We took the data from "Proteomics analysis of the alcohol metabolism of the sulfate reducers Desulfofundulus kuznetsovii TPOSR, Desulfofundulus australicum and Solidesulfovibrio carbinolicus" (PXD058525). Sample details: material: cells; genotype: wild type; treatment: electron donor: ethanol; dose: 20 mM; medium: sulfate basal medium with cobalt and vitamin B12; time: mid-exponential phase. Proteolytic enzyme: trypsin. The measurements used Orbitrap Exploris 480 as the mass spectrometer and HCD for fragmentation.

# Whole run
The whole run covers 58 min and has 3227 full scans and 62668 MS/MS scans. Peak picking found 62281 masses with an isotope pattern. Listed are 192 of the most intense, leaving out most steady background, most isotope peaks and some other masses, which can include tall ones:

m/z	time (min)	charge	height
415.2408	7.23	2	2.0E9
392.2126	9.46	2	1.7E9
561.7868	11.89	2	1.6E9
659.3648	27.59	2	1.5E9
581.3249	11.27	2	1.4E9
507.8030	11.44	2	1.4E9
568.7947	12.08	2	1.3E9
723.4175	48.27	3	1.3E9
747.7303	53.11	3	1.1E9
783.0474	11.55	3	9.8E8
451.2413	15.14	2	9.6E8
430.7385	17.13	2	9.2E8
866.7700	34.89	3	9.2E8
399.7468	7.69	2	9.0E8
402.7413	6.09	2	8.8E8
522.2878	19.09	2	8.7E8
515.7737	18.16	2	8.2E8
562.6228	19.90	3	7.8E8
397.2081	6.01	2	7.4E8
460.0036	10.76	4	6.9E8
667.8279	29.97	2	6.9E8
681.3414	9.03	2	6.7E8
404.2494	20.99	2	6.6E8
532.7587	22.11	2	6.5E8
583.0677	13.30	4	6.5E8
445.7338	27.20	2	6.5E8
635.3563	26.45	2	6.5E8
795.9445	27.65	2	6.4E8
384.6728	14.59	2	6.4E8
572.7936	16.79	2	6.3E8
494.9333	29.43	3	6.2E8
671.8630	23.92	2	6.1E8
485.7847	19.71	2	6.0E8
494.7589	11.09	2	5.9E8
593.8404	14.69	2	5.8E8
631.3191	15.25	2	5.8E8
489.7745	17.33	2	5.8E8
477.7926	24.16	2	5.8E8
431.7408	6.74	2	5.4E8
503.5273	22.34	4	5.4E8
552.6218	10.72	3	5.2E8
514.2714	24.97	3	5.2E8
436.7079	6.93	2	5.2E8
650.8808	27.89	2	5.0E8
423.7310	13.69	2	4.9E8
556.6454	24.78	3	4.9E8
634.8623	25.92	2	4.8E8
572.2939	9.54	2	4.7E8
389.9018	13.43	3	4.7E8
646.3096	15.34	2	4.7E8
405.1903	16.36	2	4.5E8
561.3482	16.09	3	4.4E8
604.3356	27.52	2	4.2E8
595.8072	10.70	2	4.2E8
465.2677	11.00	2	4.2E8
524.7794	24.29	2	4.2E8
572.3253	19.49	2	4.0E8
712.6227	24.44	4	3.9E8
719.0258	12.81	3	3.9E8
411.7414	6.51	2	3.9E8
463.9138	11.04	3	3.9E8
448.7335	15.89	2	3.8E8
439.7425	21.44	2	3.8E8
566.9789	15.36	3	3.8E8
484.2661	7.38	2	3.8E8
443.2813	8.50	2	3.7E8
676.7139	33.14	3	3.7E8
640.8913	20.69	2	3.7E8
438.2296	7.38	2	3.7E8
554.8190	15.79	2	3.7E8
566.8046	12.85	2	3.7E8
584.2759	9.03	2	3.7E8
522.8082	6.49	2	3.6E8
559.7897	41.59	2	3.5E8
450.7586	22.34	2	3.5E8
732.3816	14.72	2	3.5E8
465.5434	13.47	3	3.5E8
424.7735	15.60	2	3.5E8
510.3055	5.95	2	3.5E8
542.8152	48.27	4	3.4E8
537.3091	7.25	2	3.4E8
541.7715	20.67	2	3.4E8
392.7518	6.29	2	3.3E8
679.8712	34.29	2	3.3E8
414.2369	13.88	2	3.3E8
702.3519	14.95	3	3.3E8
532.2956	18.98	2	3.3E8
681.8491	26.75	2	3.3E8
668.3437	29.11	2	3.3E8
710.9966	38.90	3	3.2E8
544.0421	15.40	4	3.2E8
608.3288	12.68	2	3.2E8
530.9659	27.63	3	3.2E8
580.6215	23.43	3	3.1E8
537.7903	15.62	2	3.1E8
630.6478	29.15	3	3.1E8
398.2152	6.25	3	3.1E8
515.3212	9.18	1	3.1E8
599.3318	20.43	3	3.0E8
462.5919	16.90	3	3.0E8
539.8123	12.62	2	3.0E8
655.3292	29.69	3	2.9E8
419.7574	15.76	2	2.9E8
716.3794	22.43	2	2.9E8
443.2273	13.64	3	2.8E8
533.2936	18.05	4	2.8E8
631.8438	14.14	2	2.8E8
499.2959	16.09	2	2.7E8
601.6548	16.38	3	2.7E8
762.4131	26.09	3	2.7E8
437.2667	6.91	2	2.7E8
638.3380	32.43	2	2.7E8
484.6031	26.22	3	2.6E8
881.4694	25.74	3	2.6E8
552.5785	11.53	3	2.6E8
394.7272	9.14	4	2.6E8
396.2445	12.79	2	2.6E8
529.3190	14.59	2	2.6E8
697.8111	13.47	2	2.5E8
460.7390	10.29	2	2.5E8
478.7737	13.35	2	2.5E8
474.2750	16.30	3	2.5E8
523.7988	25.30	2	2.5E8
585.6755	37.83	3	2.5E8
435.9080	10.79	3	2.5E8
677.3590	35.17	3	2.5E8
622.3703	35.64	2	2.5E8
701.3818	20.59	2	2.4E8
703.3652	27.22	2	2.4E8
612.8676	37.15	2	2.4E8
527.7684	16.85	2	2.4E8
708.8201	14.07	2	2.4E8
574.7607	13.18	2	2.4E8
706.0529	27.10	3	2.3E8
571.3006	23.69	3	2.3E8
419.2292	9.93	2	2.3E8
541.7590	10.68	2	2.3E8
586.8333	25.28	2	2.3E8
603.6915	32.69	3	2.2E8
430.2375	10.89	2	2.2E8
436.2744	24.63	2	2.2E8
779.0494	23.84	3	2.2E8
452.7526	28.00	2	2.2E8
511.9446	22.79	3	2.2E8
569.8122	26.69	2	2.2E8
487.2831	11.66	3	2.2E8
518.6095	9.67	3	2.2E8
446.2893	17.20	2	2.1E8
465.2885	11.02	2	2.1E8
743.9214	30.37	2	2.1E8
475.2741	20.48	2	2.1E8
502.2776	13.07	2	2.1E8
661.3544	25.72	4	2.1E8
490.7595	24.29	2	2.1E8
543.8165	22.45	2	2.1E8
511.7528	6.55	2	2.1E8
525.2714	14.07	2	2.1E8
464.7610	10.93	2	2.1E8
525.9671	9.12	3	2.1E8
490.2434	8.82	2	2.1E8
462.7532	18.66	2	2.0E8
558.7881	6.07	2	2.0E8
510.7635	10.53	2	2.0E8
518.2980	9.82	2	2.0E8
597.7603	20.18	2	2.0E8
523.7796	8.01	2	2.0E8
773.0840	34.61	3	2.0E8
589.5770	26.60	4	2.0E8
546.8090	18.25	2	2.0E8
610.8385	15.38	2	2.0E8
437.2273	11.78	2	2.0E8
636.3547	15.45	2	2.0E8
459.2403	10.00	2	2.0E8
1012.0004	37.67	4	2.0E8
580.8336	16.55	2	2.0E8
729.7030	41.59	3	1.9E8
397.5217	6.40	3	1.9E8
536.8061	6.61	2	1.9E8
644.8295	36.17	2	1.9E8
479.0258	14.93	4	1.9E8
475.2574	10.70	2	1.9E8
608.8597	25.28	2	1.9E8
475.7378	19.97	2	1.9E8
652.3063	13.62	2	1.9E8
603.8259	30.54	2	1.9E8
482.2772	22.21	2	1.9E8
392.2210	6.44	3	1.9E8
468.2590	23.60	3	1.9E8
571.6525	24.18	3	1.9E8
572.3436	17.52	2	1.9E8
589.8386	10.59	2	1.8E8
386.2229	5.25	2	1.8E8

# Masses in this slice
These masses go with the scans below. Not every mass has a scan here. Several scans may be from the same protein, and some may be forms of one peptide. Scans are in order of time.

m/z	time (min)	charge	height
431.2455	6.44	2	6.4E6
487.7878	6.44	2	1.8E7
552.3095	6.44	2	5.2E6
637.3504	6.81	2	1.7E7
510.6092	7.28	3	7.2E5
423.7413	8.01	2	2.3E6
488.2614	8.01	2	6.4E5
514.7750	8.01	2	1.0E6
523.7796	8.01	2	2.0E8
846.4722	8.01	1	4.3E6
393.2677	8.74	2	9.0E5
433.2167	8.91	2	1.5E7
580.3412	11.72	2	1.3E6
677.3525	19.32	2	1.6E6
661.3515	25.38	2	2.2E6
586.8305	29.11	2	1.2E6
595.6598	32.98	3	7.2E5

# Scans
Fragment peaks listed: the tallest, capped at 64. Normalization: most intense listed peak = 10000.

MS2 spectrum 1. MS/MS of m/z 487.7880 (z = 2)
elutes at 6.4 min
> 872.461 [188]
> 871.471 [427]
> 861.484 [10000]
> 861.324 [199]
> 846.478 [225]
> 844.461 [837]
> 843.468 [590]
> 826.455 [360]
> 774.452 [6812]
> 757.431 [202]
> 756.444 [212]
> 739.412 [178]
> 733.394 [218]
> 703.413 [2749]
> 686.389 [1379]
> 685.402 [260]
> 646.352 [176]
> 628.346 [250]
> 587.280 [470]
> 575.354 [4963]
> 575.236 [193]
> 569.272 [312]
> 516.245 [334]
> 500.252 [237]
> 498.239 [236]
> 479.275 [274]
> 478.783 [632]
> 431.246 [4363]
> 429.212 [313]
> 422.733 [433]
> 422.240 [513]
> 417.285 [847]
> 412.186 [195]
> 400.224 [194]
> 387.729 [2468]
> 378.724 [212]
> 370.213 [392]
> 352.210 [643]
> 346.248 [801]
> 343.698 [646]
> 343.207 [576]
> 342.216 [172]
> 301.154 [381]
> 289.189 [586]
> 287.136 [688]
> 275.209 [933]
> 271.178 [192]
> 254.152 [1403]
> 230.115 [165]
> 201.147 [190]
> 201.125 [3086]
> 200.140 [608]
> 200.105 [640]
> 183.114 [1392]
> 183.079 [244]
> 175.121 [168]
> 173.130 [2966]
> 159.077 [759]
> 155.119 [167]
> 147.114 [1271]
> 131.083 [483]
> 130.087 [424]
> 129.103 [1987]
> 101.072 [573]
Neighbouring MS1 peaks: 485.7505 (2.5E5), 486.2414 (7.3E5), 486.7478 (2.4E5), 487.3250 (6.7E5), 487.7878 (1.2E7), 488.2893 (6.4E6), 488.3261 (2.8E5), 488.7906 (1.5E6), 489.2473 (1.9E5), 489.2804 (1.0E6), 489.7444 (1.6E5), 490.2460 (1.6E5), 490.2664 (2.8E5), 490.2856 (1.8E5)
Peak identities: 101.072 is Imm-Q; 129.103 is y1-H2O; 130.087 is y1-NH3; 131.083 is int. SA-CO; 147.114 is y1; 159.077 is int. SA; 173.130 is a2; 183.114 is b2-H2O; 200.105 is int. AQ; 200.140 is int. AK; 201.125 is b2; 230.115 is int. SAA; 254.152 is b3-H2O; 271.178 is int. AAK; 275.209 is y2; 287.136 is int. SAQ; 301.154 is int. SAAA; 342.216 is int. AAAK; 343.207 is y7-H2O(2+); 343.698 is y7-NH3(2+); 346.248 is y3; 352.210 is y7(2+); 378.724 is y8-H2O(2+); 387.729 is y8(2+); 400.224 is b4; 417.285 is y4; 422.240 is y9-H2O(2+); 422.733 is y9-NH3(2+); 431.246 is y9(2+); 478.783 is parent-H2O(2+); 479.275 is parent-NH3(2+); 575.354 is y6; 685.402 is y7-H2O; 686.389 is y7-NH3; 703.413 is y7; 756.444 is y8-H2O; 757.431 is y8-NH3; 774.452 is y8; 843.468 is y9-H2O; 844.461 is y9-NH3; 861.484 is y9
Leading candidate: ISAQSAAAKK (prob. 0.99)
Protein: ATP synthase subunit b (atpF, A0A4P6HQP9, Solidesulfovibrio carbinolicus)

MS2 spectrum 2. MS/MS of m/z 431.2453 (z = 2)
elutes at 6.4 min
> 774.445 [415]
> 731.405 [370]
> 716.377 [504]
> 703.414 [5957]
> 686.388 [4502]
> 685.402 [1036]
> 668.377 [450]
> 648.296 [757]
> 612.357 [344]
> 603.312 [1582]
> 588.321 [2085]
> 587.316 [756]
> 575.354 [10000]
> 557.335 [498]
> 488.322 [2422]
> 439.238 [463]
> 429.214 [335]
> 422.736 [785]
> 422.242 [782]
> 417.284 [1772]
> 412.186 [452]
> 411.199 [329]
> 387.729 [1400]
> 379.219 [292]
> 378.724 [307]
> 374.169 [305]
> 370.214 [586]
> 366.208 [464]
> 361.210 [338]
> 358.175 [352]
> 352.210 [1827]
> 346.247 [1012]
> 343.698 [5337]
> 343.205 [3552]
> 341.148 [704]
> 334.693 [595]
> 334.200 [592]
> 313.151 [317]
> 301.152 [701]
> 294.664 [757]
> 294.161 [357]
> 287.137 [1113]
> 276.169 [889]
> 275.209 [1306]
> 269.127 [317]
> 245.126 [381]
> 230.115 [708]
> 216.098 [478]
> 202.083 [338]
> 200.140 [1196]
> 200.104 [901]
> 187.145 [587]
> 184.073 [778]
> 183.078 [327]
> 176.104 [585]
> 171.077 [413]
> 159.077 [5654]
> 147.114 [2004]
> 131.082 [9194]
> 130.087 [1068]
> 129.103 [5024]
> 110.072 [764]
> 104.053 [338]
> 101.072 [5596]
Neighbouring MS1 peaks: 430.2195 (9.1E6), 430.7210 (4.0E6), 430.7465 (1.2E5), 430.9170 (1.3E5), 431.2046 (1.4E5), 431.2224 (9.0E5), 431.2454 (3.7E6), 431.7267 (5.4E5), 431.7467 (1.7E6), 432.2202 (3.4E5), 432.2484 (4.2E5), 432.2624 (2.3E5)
Against scan 1, the neutral mass is about 113.09 Da lighter. The two peak together, so the shorter may have broken off the longer in the ion source. Shared peaks include that scan's y2, y3, y4, y6, y7, y7(2+), y8 and y8(2+). Moved by the same mass: scan 1's b4 to 287.137 (b3 here).
Peak identities: 101.072 is Imm-Q; 129.103 is y1-H2O; 130.087 is y1-NH3; 131.082 is a2; 147.114 is y1; 159.077 is b2; 200.104 is int. AQ; 200.140 is int. AK; 216.098 is int. QS; 230.115 is int. SAA; 269.127 is b3-H2O; 275.209 is y2; 287.137 is b3; 301.152 is int. SAAA; 343.205 is y7-H2O(2+); 343.698 is y7-NH3(2+); 346.247 is y3; 352.210 is y7(2+); 358.175 is int. AQSA; 374.169 is b4; 378.724 is y8-H2O(2+); 379.219 is y8-NH3(2+); 387.729 is y8(2+); 417.284 is y4; 422.242 is parent-H2O(2+); 422.736 is parent-NH3(2+); 488.322 is y5; 575.354 is y6; 685.402 is y7-H2O; 686.388 is y7-NH3; 703.414 is y7; 774.445 is y8
Leading candidate: SAQSAAAKK (prob. 0.99)
Protein: ATP synthase subunit b (atpF, A0A4P6HQP9, Solidesulfovibrio carbinolicus)

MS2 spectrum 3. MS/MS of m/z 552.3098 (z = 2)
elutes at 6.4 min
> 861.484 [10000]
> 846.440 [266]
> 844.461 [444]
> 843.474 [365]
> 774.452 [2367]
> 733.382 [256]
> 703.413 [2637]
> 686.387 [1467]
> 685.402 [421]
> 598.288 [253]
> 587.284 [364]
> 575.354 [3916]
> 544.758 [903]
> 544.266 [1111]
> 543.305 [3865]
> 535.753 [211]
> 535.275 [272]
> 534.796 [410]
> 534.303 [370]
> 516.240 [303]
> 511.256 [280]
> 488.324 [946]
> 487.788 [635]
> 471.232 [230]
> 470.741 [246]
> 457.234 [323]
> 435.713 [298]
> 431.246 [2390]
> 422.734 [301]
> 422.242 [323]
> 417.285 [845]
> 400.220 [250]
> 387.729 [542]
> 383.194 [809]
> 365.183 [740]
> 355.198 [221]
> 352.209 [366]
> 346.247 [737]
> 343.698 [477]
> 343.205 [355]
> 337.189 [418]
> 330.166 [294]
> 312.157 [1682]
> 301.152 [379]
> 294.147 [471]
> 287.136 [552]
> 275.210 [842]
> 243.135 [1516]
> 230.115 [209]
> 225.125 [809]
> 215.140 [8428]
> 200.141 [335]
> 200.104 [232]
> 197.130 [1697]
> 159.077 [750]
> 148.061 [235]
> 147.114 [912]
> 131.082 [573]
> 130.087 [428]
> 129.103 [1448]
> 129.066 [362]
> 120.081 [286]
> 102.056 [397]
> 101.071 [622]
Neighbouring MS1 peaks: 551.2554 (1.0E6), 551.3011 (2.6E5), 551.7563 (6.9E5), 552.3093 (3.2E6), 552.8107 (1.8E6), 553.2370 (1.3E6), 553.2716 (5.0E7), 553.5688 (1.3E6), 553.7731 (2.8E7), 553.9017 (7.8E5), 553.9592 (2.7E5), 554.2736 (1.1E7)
Compared with scan 1, this peptide measures about 129.04 Da heavier. The two peak together, so the shorter may have broken off the longer in the ion source. Recurring here: that scan's y4, y6, y7, y7(2+), y8, y8(2+), y9 and y9(2+). Moved by the same mass: scan 1's b2 to 330.166 (b3 here).
Peak identities: 101.071 is Imm-Q; 102.056 is a1; 129.103 is y1-H2O; 130.087 is y1-NH3; 131.082 is int. SA-CO; 147.114 is y1; 159.077 is int. SA; 200.104 is int. AQ; 200.141 is int. AK; 215.140 is a2; 225.125 is b2-H2O; 230.115 is int. SAA; 243.135 is b2; 275.210 is y2; 287.136 is int. SAQ; 301.152 is int. SAAA; 312.157 is b3-H2O; 330.166 is b3; 343.205 is y7-H2O(2+); 343.698 is y7-NH3(2+); 346.247 is y3; 352.209 is y7(2+); 383.194 is b4-H2O; 387.729 is y8(2+); 400.220 is int. ISAQ; 417.285 is y4; 422.242 is y9-H2O(2+); 422.734 is y9-NH3(2+); 431.246 is y9(2+); 470.741 is b10-NH3(2+); 487.788 is y10(2+); 488.324 is y5; 511.256 is b5-H2O; 543.305 is parent-H2O(2+); 575.354 is y6; 598.288 is b6-H2O; 685.402 is y7-H2O; 686.387 is y7-NH3; 703.413 is y7; 774.452 is y8; 843.474 is y9-H2O; 844.461 is y9-NH3; 861.484 is y9
Leading candidate: EISAQSAAAKK (prob. 0.99)
Protein: ATP synthase subunit b (atpF, A0A4P6HQP9, Solidesulfovibrio carbinolicus)

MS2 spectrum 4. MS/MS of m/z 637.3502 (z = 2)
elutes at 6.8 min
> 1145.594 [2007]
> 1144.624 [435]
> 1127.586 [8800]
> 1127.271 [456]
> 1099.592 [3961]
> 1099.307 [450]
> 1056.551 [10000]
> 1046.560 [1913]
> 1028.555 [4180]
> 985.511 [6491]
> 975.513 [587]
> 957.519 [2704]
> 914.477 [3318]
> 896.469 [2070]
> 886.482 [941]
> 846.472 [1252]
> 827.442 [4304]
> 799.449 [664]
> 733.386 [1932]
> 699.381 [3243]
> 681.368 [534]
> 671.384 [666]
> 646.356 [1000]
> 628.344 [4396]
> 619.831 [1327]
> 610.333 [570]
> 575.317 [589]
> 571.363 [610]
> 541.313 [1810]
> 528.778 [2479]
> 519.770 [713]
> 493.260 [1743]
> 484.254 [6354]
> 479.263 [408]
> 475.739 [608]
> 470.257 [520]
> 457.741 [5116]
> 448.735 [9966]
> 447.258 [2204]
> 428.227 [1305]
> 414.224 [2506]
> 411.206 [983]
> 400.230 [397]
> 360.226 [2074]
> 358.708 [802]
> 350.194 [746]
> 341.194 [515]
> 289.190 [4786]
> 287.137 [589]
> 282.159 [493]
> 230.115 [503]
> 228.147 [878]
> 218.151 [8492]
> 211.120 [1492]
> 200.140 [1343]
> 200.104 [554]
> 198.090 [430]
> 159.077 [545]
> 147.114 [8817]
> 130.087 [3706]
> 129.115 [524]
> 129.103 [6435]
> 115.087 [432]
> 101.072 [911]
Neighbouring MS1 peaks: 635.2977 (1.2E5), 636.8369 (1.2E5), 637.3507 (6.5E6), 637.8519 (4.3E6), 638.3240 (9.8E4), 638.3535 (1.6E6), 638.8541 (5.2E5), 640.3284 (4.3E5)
Peak identities: 101.072 is Imm-Q; 129.103 is y1-H2O; 129.115 is Imm-R; 130.087 is y1-NH3; 147.114 is y1; 159.077 is int. SA; 200.104 is int. AQ; 200.140 is y2-H2O; 211.120 is b2-NH3; 218.151 is y2; 228.147 is b2; 230.115 is int. SAA; 282.159 is b3-NH3; 287.137 is int. SAQ; 289.190 is y3; 341.194 is b7-H2O(2+); 350.194 is b7(2+); 360.226 is y4; 400.230 is a4; 411.206 is b4-NH3; 414.224 is b8(2+); 428.227 is b4; 447.258 is y5; 448.735 is b9-H2O(2+); 457.741 is b9(2+); 484.254 is b10-H2O(2+); 493.260 is b10(2+); 519.770 is b11-H2O(2+); 528.778 is b11(2+); 541.313 is b5; 575.317 is y6; 610.333 is b6-H2O; 628.344 is b6; 646.356 is y7; 671.384 is a7; 681.368 is b7-H2O; 699.381 is b7; 733.386 is y8; 799.449 is a8; 827.442 is b8; 846.472 is y9; 886.482 is a9; 896.469 is b9-H2O; 914.477 is b9; 957.519 is a10; 975.513 is y10; 985.511 is b10; 1028.555 is a11; 1046.560 is y11; 1056.551 is b11; 1099.592 is a12; 1127.586 is b12
Leading candidate: ARAEISAQSAAAK (prob. 0.99)
Protein: ATP synthase subunit b (atpF, A0A4P6HQP9, Solidesulfovibrio carbinolicus)

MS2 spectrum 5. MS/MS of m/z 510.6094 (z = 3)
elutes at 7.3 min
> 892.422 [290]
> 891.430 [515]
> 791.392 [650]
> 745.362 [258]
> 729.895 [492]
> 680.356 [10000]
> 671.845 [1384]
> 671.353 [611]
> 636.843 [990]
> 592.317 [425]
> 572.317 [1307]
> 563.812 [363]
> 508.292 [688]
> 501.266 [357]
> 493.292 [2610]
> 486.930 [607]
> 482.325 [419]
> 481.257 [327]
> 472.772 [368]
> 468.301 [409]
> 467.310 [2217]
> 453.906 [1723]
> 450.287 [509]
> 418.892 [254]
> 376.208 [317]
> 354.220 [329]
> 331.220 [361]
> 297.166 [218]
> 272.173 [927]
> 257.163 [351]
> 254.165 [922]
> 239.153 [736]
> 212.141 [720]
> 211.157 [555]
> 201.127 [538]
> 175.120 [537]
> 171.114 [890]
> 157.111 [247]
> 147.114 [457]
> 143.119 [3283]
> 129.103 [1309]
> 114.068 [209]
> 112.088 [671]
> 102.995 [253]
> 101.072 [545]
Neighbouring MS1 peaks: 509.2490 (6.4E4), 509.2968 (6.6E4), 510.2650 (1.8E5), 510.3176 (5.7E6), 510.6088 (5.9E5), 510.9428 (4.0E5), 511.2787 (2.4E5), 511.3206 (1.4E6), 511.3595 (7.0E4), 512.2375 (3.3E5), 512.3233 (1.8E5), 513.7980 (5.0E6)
Peak identities: 101.072 is Imm-Q; 112.088 is Imm-R-NH3; 143.119 is a2; 157.111 is y1-H2O; 171.114 is b2; 175.120 is y1; 331.220 is y2; 453.906 is y11(3+); 472.772 is y7(2+); 486.930 is y12(3+); 508.292 is y8(2+); 563.812 is y9-NH3(2+); 572.317 is y9(2+); 636.843 is y10(2+); 671.353 is y11-H2O(2+); 671.845 is y11-NH3(2+); 680.356 is y11(2+); 729.895 is y12(2+)
Leading candidate: AVSEQAKLENERR (prob. 0.99)
Protein: Secretion protein HlyD (C3Y92_16380, A0A4V0YR65, Solidesulfovibrio carbinolicus)

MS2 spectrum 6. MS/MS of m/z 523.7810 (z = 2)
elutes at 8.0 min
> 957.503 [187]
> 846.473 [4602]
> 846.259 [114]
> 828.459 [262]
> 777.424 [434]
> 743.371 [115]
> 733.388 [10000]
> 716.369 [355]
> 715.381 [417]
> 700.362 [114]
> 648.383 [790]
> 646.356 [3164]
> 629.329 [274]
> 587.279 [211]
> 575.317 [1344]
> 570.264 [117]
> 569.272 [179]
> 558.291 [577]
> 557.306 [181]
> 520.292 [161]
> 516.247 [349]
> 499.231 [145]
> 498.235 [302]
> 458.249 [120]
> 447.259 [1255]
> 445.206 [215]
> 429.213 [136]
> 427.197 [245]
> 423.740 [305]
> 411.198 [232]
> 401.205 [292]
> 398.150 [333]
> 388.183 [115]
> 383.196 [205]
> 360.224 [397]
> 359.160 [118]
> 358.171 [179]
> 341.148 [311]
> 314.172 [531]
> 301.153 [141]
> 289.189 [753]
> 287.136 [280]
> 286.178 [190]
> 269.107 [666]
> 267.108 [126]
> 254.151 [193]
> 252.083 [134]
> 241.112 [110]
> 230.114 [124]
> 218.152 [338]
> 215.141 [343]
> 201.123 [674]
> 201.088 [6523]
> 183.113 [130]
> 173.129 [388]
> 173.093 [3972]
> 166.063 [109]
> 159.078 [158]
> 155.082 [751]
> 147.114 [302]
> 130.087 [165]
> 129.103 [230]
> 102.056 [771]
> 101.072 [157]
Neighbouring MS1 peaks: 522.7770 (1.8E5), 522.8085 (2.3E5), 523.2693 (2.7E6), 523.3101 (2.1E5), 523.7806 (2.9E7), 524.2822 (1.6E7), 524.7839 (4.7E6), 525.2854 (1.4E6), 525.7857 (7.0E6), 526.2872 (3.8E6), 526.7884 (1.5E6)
Compared with scan 4, the neutral mass is about 227.14 Da lighter. The peaks in common include that scan's y2, y3, y4, y5, y6, y7, y8 and y9. Shifted by that mass: scan 4's b4 to 201.088 (b2 here), b5 to 314.172 (b3 here), b6 to 401.205 (b4 here).
Peak identities: 101.072 is Imm-Q; 102.056 is Imm-E; 129.103 is y1-H2O; 130.087 is y1-NH3; 147.114 is y1; 159.078 is int. SA; 173.093 is a2; 201.088 is b2; 201.123 is y2-NH3; 218.152 is y2; 230.114 is int. SAA; 286.178 is a3; 287.136 is int. SAQ; 289.189 is y3; 301.153 is int. SAAA; 314.172 is b3; 360.224 is y4; 383.196 is b4-H2O; 401.205 is b4; 423.740 is y9(2+); 447.259 is y5; 557.306 is y6-H2O; 558.291 is y6-NH3; 575.317 is y6; 629.329 is y7-NH3; 646.356 is y7; 715.381 is y8-H2O; 733.388 is y8; 828.459 is y9-H2O; 846.473 is y9; 957.503 is y10-H2O
Leading candidate: AEISAQSAAAK (prob. 0.99)
Protein: ATP synthase subunit b (atpF, A0A4P6HQP9, Solidesulfovibrio carbinolicus)

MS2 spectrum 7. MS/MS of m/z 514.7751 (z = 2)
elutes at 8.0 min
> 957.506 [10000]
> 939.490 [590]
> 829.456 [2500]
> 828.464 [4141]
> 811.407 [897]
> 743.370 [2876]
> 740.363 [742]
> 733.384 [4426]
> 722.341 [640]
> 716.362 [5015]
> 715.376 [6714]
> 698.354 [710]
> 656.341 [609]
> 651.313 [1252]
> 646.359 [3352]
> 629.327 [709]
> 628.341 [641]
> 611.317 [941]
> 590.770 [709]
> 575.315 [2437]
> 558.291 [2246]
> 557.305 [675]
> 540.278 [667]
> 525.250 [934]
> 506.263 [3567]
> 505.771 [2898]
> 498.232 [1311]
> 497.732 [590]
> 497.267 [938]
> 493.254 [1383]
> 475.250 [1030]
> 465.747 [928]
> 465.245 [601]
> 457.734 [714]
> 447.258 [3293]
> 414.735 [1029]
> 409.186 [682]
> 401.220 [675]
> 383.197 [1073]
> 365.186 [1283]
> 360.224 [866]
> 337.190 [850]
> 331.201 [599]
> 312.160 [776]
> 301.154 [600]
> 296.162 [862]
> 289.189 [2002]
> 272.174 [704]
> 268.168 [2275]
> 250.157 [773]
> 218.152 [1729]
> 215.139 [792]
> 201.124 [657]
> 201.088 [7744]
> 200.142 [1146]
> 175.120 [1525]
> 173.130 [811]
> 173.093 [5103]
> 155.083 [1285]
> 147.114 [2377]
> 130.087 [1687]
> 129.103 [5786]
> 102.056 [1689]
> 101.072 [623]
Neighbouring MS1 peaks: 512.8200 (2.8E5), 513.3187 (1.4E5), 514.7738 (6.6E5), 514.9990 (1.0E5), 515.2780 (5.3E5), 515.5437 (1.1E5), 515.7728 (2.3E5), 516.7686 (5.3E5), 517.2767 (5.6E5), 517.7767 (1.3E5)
Against scan 6, this peptide measures about 18.01 Da lighter. The peaks in common include that scan's b2, y1, y2, y3, y4, y5, y6 and y7. Shifted by that mass, divided by the ion's charge: that scan's b4 to 383.197, y8 to 715.376, y9 to 828.464, y9(2+) to 414.735.
Peak identities: 101.072 is Imm-Q; 102.056 is Imm-E; 129.103 is y1-H2O; 130.087 is y1-NH3; 147.114 is y1; 173.093 is a2; 200.142 is y2-H2O; 201.088 is b2; 201.124 is y2-NH3; 218.152 is y2; 289.189 is y3; 296.162 is b3-H2O; 301.154 is int. SAAA; 312.160 is int. EIS(-h2o); 360.224 is y4; 365.186 is b4-H2O; 383.197 is b4; 414.735 is y9(2+); 447.258 is y5; 505.771 is parent-H2O(2+); 506.263 is parent-NH3(2+); 557.305 is y6-H2O; 558.291 is y6-NH3; 575.315 is y6; 628.341 is y7-H2O; 629.327 is y7-NH3; 646.359 is y7; 651.313 is b7-H2O; 698.354 is y8-NH3; 715.376 is y8; 722.341 is b8-H2O; 740.363 is b8; 811.407 is b9; 828.464 is y9; 939.490 is y10-H2O; 957.506 is y10
Leading candidate: AEIS(-h2o)AQSAAAK (prob. 0.85)
Protein: ATP synthase subunit b (atpF, A0A4P6HQP9, Solidesulfovibrio carbinolicus)

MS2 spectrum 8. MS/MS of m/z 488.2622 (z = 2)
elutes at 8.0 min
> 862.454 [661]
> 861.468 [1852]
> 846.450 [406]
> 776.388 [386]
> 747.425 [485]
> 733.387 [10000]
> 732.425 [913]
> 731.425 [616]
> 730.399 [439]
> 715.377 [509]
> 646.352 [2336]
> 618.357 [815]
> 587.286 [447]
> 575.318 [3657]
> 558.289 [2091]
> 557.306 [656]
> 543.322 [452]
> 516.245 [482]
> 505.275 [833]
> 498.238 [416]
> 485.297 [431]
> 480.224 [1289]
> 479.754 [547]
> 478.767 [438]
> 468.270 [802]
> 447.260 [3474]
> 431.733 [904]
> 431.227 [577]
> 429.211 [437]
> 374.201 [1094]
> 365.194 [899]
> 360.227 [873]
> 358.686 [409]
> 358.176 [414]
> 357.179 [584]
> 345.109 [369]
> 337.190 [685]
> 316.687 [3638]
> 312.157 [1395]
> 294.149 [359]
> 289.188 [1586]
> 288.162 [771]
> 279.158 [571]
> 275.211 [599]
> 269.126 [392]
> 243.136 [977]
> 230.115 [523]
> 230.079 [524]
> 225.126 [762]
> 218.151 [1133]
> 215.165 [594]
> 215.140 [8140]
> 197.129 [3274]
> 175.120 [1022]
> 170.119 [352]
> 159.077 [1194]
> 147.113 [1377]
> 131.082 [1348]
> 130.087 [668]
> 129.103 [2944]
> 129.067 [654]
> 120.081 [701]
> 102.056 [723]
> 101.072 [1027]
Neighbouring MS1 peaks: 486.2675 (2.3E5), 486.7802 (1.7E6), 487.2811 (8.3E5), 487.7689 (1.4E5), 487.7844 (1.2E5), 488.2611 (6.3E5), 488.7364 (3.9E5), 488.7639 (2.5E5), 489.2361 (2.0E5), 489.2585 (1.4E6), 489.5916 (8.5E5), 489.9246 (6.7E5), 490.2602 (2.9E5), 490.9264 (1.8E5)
Compared with scan 6, this peptide measures about 71.04 Da lighter. The two peak together, so the shorter may have broken off the longer in the ion source. The peaks in common include that scan's y1, y2, y3, y4, y5, y6, y7 and y8. Shifted by that mass: scan 6's b3 to 243.136 (b2 here).
Peak identities: 101.072 is Imm-Q; 102.056 is a1; 129.103 is y1-H2O; 130.087 is y1-NH3; 131.082 is int. SA-CO; 147.113 is y1; 159.077 is int. SA; 215.140 is a2; 218.151 is y2; 225.126 is b2-H2O; 230.115 is int. SAA; 243.136 is b2; 279.158 is y6-H2O(2+); 288.162 is y6(2+); 289.188 is y3; 312.157 is b3-H2O; 358.176 is int. AQSA; 358.686 is y8-NH3(2+); 360.227 is y4; 447.260 is y5; 479.754 is parent-NH3(2+); 557.306 is y6-H2O; 558.289 is y6-NH3; 575.318 is y6; 646.352 is y7; 715.377 is y8-H2O; 733.387 is y8
Leading candidate: EISAQSAAAK (prob. 0.99)
Protein: ATP synthase subunit b (atpF, A0A4P6HQP9, Solidesulfovibrio carbinolicus)

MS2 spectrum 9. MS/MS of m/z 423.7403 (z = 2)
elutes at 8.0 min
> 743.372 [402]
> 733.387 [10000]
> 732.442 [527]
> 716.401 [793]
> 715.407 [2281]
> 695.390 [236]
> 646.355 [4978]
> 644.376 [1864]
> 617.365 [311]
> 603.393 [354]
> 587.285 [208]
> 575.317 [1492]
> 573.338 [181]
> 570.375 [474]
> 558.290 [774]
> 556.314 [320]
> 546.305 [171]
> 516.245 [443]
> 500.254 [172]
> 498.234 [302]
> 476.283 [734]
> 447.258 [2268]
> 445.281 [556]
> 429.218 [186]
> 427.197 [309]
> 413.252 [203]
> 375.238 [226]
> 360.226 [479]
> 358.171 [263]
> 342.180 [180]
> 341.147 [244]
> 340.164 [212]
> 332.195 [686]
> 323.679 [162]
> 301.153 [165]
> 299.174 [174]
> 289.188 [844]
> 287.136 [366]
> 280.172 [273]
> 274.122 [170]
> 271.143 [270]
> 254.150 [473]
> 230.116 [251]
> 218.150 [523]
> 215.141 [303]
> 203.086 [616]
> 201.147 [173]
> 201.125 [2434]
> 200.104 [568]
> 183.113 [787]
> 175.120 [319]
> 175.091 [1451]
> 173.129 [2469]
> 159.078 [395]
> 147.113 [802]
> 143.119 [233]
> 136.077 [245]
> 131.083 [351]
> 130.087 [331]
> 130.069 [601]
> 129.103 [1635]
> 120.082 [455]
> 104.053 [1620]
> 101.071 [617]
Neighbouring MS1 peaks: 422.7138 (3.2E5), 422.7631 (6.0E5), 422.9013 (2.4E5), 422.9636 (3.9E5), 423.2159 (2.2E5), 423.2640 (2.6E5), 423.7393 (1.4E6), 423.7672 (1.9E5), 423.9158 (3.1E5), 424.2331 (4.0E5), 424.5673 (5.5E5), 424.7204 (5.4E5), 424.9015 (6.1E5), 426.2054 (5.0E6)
Compared with scan 1, the neutral mass is about 128.10 Da lighter. The peaks in common include that scan's b2 and y1. Moved by the same mass: scan 1's y3 to 218.150 (y2 here), y4 to 289.188 (y3 here), y6 to 447.258 (y5 here), y7 to 575.317 (y6 here), y8 to 646.355 (y7 here).
Peak identities: 101.071 is Imm-Q; 129.103 is y1-H2O; 130.087 is y1-NH3; 131.083 is int. SA-CO; 147.113 is y1; 159.078 is int. SA; 173.129 is a2; 183.113 is b2-H2O; 200.104 is int. AQ; 201.125 is b2; 218.150 is y2; 230.116 is int. SAA; 254.150 is b3-H2O; 287.136 is int. SAQ; 289.188 is y3; 301.153 is int. SAAA; 323.679 is y7(2+); 358.171 is int. AQSA; 360.226 is y4; 447.258 is y5; 558.290 is b6; 575.317 is y6; 646.355 is y7; 733.387 is y8
Leading candidate: ISAQSAAAK (prob. 0.99)
Protein: ATP synthase subunit b (atpF, A0A4P6HQP9, Solidesulfovibrio carbinolicus)

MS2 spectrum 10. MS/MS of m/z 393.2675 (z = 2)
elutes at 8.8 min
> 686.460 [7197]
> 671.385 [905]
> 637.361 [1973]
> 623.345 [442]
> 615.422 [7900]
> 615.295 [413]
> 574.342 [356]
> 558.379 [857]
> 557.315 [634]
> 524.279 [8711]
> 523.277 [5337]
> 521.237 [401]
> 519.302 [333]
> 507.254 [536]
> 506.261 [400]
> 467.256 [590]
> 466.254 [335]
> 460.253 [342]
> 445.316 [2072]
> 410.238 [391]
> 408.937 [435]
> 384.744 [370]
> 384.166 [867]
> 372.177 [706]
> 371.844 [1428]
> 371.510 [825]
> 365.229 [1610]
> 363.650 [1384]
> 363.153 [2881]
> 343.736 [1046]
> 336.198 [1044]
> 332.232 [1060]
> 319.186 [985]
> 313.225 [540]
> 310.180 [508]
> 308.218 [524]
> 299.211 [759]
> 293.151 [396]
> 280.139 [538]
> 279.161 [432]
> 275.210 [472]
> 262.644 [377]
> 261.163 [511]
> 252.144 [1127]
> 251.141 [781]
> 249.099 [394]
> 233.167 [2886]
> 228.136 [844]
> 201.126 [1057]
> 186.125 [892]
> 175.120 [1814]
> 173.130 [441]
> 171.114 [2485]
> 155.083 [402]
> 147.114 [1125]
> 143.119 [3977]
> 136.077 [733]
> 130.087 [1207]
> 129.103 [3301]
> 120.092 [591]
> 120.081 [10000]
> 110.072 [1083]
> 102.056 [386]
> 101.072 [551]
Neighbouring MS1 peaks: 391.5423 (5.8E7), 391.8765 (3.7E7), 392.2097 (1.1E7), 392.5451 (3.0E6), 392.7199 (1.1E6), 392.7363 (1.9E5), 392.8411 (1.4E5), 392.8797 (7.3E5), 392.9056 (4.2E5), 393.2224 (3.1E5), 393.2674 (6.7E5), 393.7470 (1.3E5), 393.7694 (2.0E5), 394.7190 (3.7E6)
Peak identities: 129.103 is y1-H2O; 130.087 is y1-NH3; 143.119 is a2; 147.114 is y1; 171.114 is b2; 228.136 is b3; 275.210 is y2; 299.211 is int. LGK; 308.218 is y6(2+); 332.232 is y3; 343.736 is y7(2+); 445.316 is y4; 615.422 is y6; 686.460 is y7
Leading candidate: VAGILGKK (prob. 0.99)
Protein: Secretion protein HlyD (C3Y92_16380, A0A4V0YR65, Solidesulfovibrio carbinolicus)

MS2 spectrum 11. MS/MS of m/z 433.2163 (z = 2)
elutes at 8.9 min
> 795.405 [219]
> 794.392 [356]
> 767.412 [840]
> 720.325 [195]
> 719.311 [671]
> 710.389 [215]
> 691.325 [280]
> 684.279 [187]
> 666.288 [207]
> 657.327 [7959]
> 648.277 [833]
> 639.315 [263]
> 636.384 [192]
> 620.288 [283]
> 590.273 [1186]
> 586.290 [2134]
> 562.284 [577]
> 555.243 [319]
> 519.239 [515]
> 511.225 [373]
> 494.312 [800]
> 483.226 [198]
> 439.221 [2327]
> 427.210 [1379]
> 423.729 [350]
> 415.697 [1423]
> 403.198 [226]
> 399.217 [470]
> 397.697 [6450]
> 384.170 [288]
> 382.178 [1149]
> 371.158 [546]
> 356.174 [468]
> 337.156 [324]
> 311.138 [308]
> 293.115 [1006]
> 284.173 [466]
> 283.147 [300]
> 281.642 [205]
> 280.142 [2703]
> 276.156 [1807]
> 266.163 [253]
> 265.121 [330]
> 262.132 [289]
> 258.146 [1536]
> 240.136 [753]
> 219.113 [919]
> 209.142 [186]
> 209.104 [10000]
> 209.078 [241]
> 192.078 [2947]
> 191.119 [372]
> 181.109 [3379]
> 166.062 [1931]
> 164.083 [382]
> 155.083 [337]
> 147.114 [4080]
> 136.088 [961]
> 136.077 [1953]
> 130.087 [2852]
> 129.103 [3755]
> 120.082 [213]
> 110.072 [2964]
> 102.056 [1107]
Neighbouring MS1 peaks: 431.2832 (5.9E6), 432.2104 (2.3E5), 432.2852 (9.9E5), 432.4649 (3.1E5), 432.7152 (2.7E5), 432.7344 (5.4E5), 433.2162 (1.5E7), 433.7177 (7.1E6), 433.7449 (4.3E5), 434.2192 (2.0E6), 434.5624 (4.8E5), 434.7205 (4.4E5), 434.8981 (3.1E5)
Peak identities: 102.056 is Imm-E; 110.072 is Imm-H; 120.082 is Imm-F; 129.103 is y1-H2O; 130.087 is y1-NH3; 136.077 is Imm-Y; 147.114 is y1; 181.109 is a2; 191.119 is int. AF-CO; 209.104 is b2; 219.113 is int. AF; 258.146 is y2-H2O; 262.132 is b3-H2O; 265.121 is int. YE-CO; 276.156 is y2; 280.142 is b3; 283.147 is int. FY-CO; 293.115 is int. YE; 311.138 is int. FY; 356.174 is int. HAF; 382.178 is int. AFY; 397.697 is y6(2+); 399.217 is a4; 427.210 is b4; 439.221 is y3; 511.225 is int. AFYE; 519.239 is int. HAFY; 586.290 is y4; 590.273 is b5; 639.315 is y5-H2O; 657.327 is y5; 794.392 is y6
Leading candidate: AHAFYEK (prob. 0.99)
Protein: DedA family protein (C3Y92_17375, A0A4P6HNS5, Solidesulfovibrio carbinolicus)

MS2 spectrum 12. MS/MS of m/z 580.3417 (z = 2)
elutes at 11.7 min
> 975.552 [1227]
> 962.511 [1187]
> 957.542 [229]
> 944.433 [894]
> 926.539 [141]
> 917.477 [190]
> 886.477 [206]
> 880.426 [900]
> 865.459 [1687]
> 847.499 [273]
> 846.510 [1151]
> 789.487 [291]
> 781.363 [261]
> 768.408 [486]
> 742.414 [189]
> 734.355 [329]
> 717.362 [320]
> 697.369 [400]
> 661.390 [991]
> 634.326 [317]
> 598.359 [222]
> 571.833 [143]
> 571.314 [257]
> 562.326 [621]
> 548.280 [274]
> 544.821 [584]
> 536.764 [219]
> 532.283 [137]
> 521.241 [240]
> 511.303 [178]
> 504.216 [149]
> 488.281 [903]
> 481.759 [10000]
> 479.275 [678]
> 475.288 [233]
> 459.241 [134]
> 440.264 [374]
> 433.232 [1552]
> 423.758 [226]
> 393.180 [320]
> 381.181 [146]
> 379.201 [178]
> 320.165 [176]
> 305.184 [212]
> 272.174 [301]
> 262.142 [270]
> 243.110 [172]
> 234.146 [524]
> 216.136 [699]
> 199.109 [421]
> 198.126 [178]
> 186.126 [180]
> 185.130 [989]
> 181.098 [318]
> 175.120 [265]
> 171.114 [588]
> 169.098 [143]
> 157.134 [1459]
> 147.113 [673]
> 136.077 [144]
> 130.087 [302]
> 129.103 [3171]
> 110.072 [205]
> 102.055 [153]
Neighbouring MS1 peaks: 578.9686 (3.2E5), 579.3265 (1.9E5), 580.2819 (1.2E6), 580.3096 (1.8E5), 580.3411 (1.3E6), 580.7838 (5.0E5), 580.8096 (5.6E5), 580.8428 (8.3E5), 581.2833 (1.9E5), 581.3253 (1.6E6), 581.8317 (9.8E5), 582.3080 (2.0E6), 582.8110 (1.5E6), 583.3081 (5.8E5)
Peak identities: 102.055 is Imm-E; 129.103 is y1-H2O; 130.087 is y1-NH3; 147.113 is y1; 157.134 is a2; 185.130 is b2; 216.136 is y2-H2O; 234.146 is y2; 305.184 is y3; 423.758 is y9(2+); 475.288 is y5; 479.275 is y10-H2O(2+); 488.281 is y10(2+); 544.821 is y11(2+); 562.326 is y6; 571.833 is parent-NH3(2+); 598.359 is b6; 661.390 is y7; 742.414 is b8; 789.487 is y8; 846.510 is y9; 926.539 is b10; 957.542 is y10-H2O; 975.552 is y10
Leading candidate: ALEGKVSGLASK (prob. 0.99)
Protein: ATP synthase subunit b (atpF, A0A4P6HQP9, Solidesulfovibrio carbinolicus)
Probable co-eluting peptide: SKYM(ox)IQMDK, charge 2, m/z 580.28; its peaks: 262.142 is y2; 379.201 is b3; 393.180 is y3; 521.241 is y4; 634.326 is y5; 781.363 is y6; 944.433 is y7

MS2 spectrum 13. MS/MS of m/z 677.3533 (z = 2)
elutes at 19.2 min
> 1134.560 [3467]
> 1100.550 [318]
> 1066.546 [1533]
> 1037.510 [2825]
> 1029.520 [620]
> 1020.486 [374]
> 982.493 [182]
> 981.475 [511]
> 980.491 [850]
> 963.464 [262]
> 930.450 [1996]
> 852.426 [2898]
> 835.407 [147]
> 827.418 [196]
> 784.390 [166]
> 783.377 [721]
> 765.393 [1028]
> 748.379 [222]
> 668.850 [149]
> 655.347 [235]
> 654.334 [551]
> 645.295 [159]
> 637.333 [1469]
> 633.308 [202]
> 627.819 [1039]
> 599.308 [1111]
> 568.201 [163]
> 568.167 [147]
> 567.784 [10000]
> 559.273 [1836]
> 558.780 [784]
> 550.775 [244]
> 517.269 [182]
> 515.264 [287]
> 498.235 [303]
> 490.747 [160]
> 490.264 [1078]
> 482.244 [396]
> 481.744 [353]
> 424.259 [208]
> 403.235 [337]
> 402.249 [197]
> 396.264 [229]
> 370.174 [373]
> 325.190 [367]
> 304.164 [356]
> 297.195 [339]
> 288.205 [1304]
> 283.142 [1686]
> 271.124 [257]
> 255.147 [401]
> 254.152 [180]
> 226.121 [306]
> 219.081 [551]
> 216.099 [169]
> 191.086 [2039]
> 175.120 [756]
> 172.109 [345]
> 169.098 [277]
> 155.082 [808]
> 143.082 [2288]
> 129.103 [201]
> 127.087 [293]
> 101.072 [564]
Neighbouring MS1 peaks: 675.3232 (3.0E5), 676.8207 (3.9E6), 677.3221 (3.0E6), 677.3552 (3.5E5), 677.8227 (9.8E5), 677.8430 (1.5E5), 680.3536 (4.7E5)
Peak identities: 129.103 is a2; 175.120 is y1; 254.152 is b3; 288.205 is y2; 297.195 is a4; 325.190 is b4; 396.264 is a5; 402.249 is y3; 424.259 is b5; 515.264 is y8(2+); 517.269 is y4; 550.775 is y9(2+); 599.308 is y10(2+); 627.819 is y11(2+); 654.334 is y5; 783.377 is y6; 930.450 is y7; 1029.520 is y8; 1100.550 is y9
Leading candidate: VGPAVFEHDNIR (prob. 0.99)
Protein: DedA family protein (C3Y92_17375, A0A4P6HNS5, Solidesulfovibrio carbinolicus)
Probable co-eluting peptide: SMPGQSQFSVER, charge 2, m/z 676.82; its peaks: 219.081 is b2; 304.164 is y2; 403.235 is y3; 490.264 is y4; 637.333 is y5; 765.393 is y6; 852.426 is y7; 980.491 is y8; 1037.510 is y9; 1134.560 is y10

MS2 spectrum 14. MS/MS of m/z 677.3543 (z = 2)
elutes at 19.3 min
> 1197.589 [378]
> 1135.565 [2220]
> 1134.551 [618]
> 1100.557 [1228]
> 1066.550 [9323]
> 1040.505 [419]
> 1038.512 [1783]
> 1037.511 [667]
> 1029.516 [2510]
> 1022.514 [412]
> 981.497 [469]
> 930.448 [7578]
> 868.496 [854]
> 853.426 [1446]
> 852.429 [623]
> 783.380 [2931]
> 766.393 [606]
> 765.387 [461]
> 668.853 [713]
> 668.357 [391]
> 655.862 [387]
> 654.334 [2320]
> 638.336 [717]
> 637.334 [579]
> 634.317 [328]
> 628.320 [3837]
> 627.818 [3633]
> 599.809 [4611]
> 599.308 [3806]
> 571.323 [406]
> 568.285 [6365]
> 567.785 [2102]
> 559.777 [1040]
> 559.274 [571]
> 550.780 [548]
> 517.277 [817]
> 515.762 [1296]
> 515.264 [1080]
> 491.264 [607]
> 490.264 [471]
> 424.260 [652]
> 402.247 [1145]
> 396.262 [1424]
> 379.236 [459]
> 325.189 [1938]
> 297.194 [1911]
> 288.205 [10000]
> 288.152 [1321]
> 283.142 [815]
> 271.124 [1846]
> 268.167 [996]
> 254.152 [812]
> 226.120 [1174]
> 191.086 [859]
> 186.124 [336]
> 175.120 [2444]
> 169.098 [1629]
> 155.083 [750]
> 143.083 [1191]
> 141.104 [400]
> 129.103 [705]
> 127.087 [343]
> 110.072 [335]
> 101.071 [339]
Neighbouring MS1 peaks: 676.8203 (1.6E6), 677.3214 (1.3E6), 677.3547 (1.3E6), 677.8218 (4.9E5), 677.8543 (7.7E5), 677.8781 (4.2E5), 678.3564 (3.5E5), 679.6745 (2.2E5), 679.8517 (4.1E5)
The same precursor as scan 13 and at about the same time. The peaks in common include that scan's y6, y7, y8, y8(2+), y9, y9(2+), y10(2+) and y11(2+).
Peak identities: 110.072 is Imm-H; 127.087 is int. GP-CO; 129.103 is a2; 141.104 is int. PA-CO; 155.083 is int. GP; 169.098 is int. PA; 175.120 is y1; 226.120 is int. GPA; 254.152 is b3; 268.167 is int. PAV; 288.205 is y2; 297.194 is a4; 325.189 is b4; 396.262 is a5; 402.247 is y3; 424.260 is b5; 515.264 is y8(2+); 515.762 is y8(2+) M+1; 517.277 is y4; 550.780 is y9(2+); 571.323 is b6; 599.308 is y10(2+); 599.809 is y10(2+) M+1; 627.818 is y11(2+); 628.320 is y11(2+) M+1; 654.334 is y5; 783.380 is y6; 930.448 is y7; 1029.516 is y8; 1100.557 is y9
Leading candidate: VGPAVFEHDNIR (prob. 0.99)
Protein: DedA family protein (C3Y92_17375, A0A4P6HNS5, Solidesulfovibrio carbinolicus)
Probable co-eluting peptide: SMPGQSQFSVER, charge 2, m/z 676.82; its peaks: 490.264 is y4; 637.334 is y5; 852.429 is y7; 1037.511 is y9

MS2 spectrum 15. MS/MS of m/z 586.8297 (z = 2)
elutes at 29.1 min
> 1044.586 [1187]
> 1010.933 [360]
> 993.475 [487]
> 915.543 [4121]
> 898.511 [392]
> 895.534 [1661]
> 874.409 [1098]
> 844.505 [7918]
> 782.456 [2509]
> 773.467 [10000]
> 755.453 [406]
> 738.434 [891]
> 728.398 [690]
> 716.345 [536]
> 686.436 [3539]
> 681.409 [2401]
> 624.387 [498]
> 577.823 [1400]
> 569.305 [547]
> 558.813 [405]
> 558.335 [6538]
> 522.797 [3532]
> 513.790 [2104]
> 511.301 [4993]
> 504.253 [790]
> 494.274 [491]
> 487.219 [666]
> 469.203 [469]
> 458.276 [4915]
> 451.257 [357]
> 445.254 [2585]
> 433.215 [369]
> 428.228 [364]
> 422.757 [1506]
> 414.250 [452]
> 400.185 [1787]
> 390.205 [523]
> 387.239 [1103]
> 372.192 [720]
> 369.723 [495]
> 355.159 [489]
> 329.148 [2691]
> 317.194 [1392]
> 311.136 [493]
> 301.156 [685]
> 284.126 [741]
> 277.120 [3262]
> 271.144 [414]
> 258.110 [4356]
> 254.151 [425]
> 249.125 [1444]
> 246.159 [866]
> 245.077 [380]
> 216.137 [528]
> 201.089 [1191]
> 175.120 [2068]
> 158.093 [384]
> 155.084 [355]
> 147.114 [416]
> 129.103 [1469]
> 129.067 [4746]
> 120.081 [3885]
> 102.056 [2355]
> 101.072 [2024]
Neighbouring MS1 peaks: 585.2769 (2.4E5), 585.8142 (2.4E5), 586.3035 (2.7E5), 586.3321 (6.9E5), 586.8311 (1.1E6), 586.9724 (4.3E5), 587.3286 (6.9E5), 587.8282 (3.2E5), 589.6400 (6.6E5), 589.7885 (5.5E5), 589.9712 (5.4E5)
Peak identities: 101.072 is a2; 102.056 is Imm-E; 129.067 is b2; 158.093 is y1-NH3; 175.120 is y1; 201.089 is int. AE; 216.137 is int. SK; 246.159 is y2; 258.110 is b3; 271.144 is int. QAA; 311.136 is b4-H2O; 317.194 is y3; 329.148 is b4; 372.192 is a5; 387.239 is y7(2+); 400.185 is b5; 422.757 is y8(2+); 428.228 is y4-NH3; 445.254 is y4; 458.276 is y9(2+); 469.203 is b6-H2O; 487.219 is b6; 513.790 is y10-H2O(2+); 522.797 is y10(2+); 558.335 is y5; 577.823 is parent-H2O(2+); 686.436 is y6; 728.398 is b8; 755.453 is y7-H2O; 773.467 is y7; 844.505 is y8; 898.511 is y9-NH3; 915.543 is y9; 1044.586 is y10
Leading candidate: GAEAASKLQAAR (prob. 0.99)
Protein: ATP synthase subunit b (atpF, A0A4P6HQP9, Solidesulfovibrio carbinolicus)

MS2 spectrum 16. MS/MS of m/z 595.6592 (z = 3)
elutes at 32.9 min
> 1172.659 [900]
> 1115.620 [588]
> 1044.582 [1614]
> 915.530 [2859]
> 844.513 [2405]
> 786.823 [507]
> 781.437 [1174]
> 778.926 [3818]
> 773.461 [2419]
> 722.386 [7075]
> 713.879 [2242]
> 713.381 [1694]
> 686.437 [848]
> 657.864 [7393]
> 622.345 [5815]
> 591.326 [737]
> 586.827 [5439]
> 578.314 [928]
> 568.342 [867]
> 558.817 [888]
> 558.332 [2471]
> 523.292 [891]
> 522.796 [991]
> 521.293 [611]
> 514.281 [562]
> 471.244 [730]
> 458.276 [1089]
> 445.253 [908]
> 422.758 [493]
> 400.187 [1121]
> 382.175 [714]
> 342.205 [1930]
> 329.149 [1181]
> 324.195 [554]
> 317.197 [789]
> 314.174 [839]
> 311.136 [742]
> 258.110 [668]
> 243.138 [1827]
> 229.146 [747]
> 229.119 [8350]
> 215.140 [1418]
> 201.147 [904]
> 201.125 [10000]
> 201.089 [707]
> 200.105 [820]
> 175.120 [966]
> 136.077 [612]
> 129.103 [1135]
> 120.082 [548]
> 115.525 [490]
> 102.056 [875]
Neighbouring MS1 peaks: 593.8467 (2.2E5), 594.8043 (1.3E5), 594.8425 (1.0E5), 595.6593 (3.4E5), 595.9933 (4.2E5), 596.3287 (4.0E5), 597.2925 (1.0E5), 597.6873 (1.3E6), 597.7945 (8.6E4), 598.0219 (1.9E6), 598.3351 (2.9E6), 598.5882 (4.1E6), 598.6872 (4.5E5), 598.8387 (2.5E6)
Compared with scan 15, the neutral mass is about 612.31 Da heavier. Shared peaks include scan 15's y6, y7, y8, y8(2+), y9, y9(2+), y10 and y10(2+).
Peak identities: 102.056 is Imm-E; 175.120 is y1; 200.105 is int. QA; 201.089 is int. EA; 201.125 is a2; 215.140 is int. LE-CO; 229.119 is b2; 243.138 is int. LE; 258.110 is int. GAE; 314.174 is int. LEA; 317.197 is y3; 324.195 is b3-H2O; 329.149 is int. EAAG; 342.205 is b3; 422.758 is y8(2+); 445.253 is y4; 458.276 is y9(2+); 471.244 is b4; 514.281 is y10-NH3(2+); 522.796 is y10(2+); 558.332 is y5; 578.314 is y12-NH3(2+); 586.827 is y12(2+); 622.345 is y13(2+); 657.864 is y14(2+); 686.437 is y6; 713.381 is y15-H2O(2+); 713.879 is y15-NH3(2+); 722.386 is y15(2+); 773.461 is y7; 778.926 is y16(2+); 844.513 is y8; 915.530 is y9; 1044.582 is y10; 1115.620 is y11; 1172.659 is y12
Leading candidate: DLLEAAGAEAASKLQAAR (prob. 0.99)
Protein: ATP synthase subunit b (atpF, A0A4P6HQP9, Solidesulfovibrio carbinolicus)

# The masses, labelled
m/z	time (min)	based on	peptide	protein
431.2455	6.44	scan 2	SAQSAAAKK	atpF
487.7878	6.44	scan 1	ISAQSAAAKK	atpF
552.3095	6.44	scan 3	EISAQSAAAKK	atpF
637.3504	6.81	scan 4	ARAEISAQSAAAK	atpF
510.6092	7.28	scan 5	AVSEQAKLENERR	Secretion protein HlyD (A0A4V0YR65)
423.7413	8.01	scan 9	ISAQSAAAK	atpF
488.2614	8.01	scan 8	EISAQSAAAK	atpF
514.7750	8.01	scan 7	AEIS(-h2o)AQSAAAK	atpF
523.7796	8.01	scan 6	AEISAQSAAAK	atpF
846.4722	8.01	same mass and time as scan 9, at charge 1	ISAQSAAAK	atpF
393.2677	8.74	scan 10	VAGILGKK	Secretion protein HlyD (A0A4V0YR65)
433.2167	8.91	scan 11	AHAFYEK	DedA family protein (A0A4P6HNS5)
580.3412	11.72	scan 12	ALEGKVSGLASK	atpF
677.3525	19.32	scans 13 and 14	VGPAVFEHDNIR	DedA family protein (A0A4P6HNS5)
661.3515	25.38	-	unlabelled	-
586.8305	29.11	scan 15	GAEAASKLQAAR	atpF
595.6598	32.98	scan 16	DLLEAAGAEAASKLQAAR	atpF

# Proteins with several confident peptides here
- Scans 1, 2, 3, 4, 6, 7, 8, 9, 12, 15 and 16: 10 peptides of ATP synthase subunit b (atpF, A0A4P6HQP9, Solidesulfovibrio carbinolicus). These scans cover residues 90-131 of its 139 residues.
- Scans 5 and 10: 2 peptides of Secretion protein HlyD (C3Y92_16380, A0A4V0YR65, Solidesulfovibrio carbinolicus). These scans cover residues 151-163 and 311-318 of its 371 residues.
- Scans 11, 13 and 14: 2 peptides of DedA family protein (C3Y92_17375, A0A4P6HNS5, Solidesulfovibrio carbinolicus). These scans cover residues 94-105 and 115-121 of its 217 residues.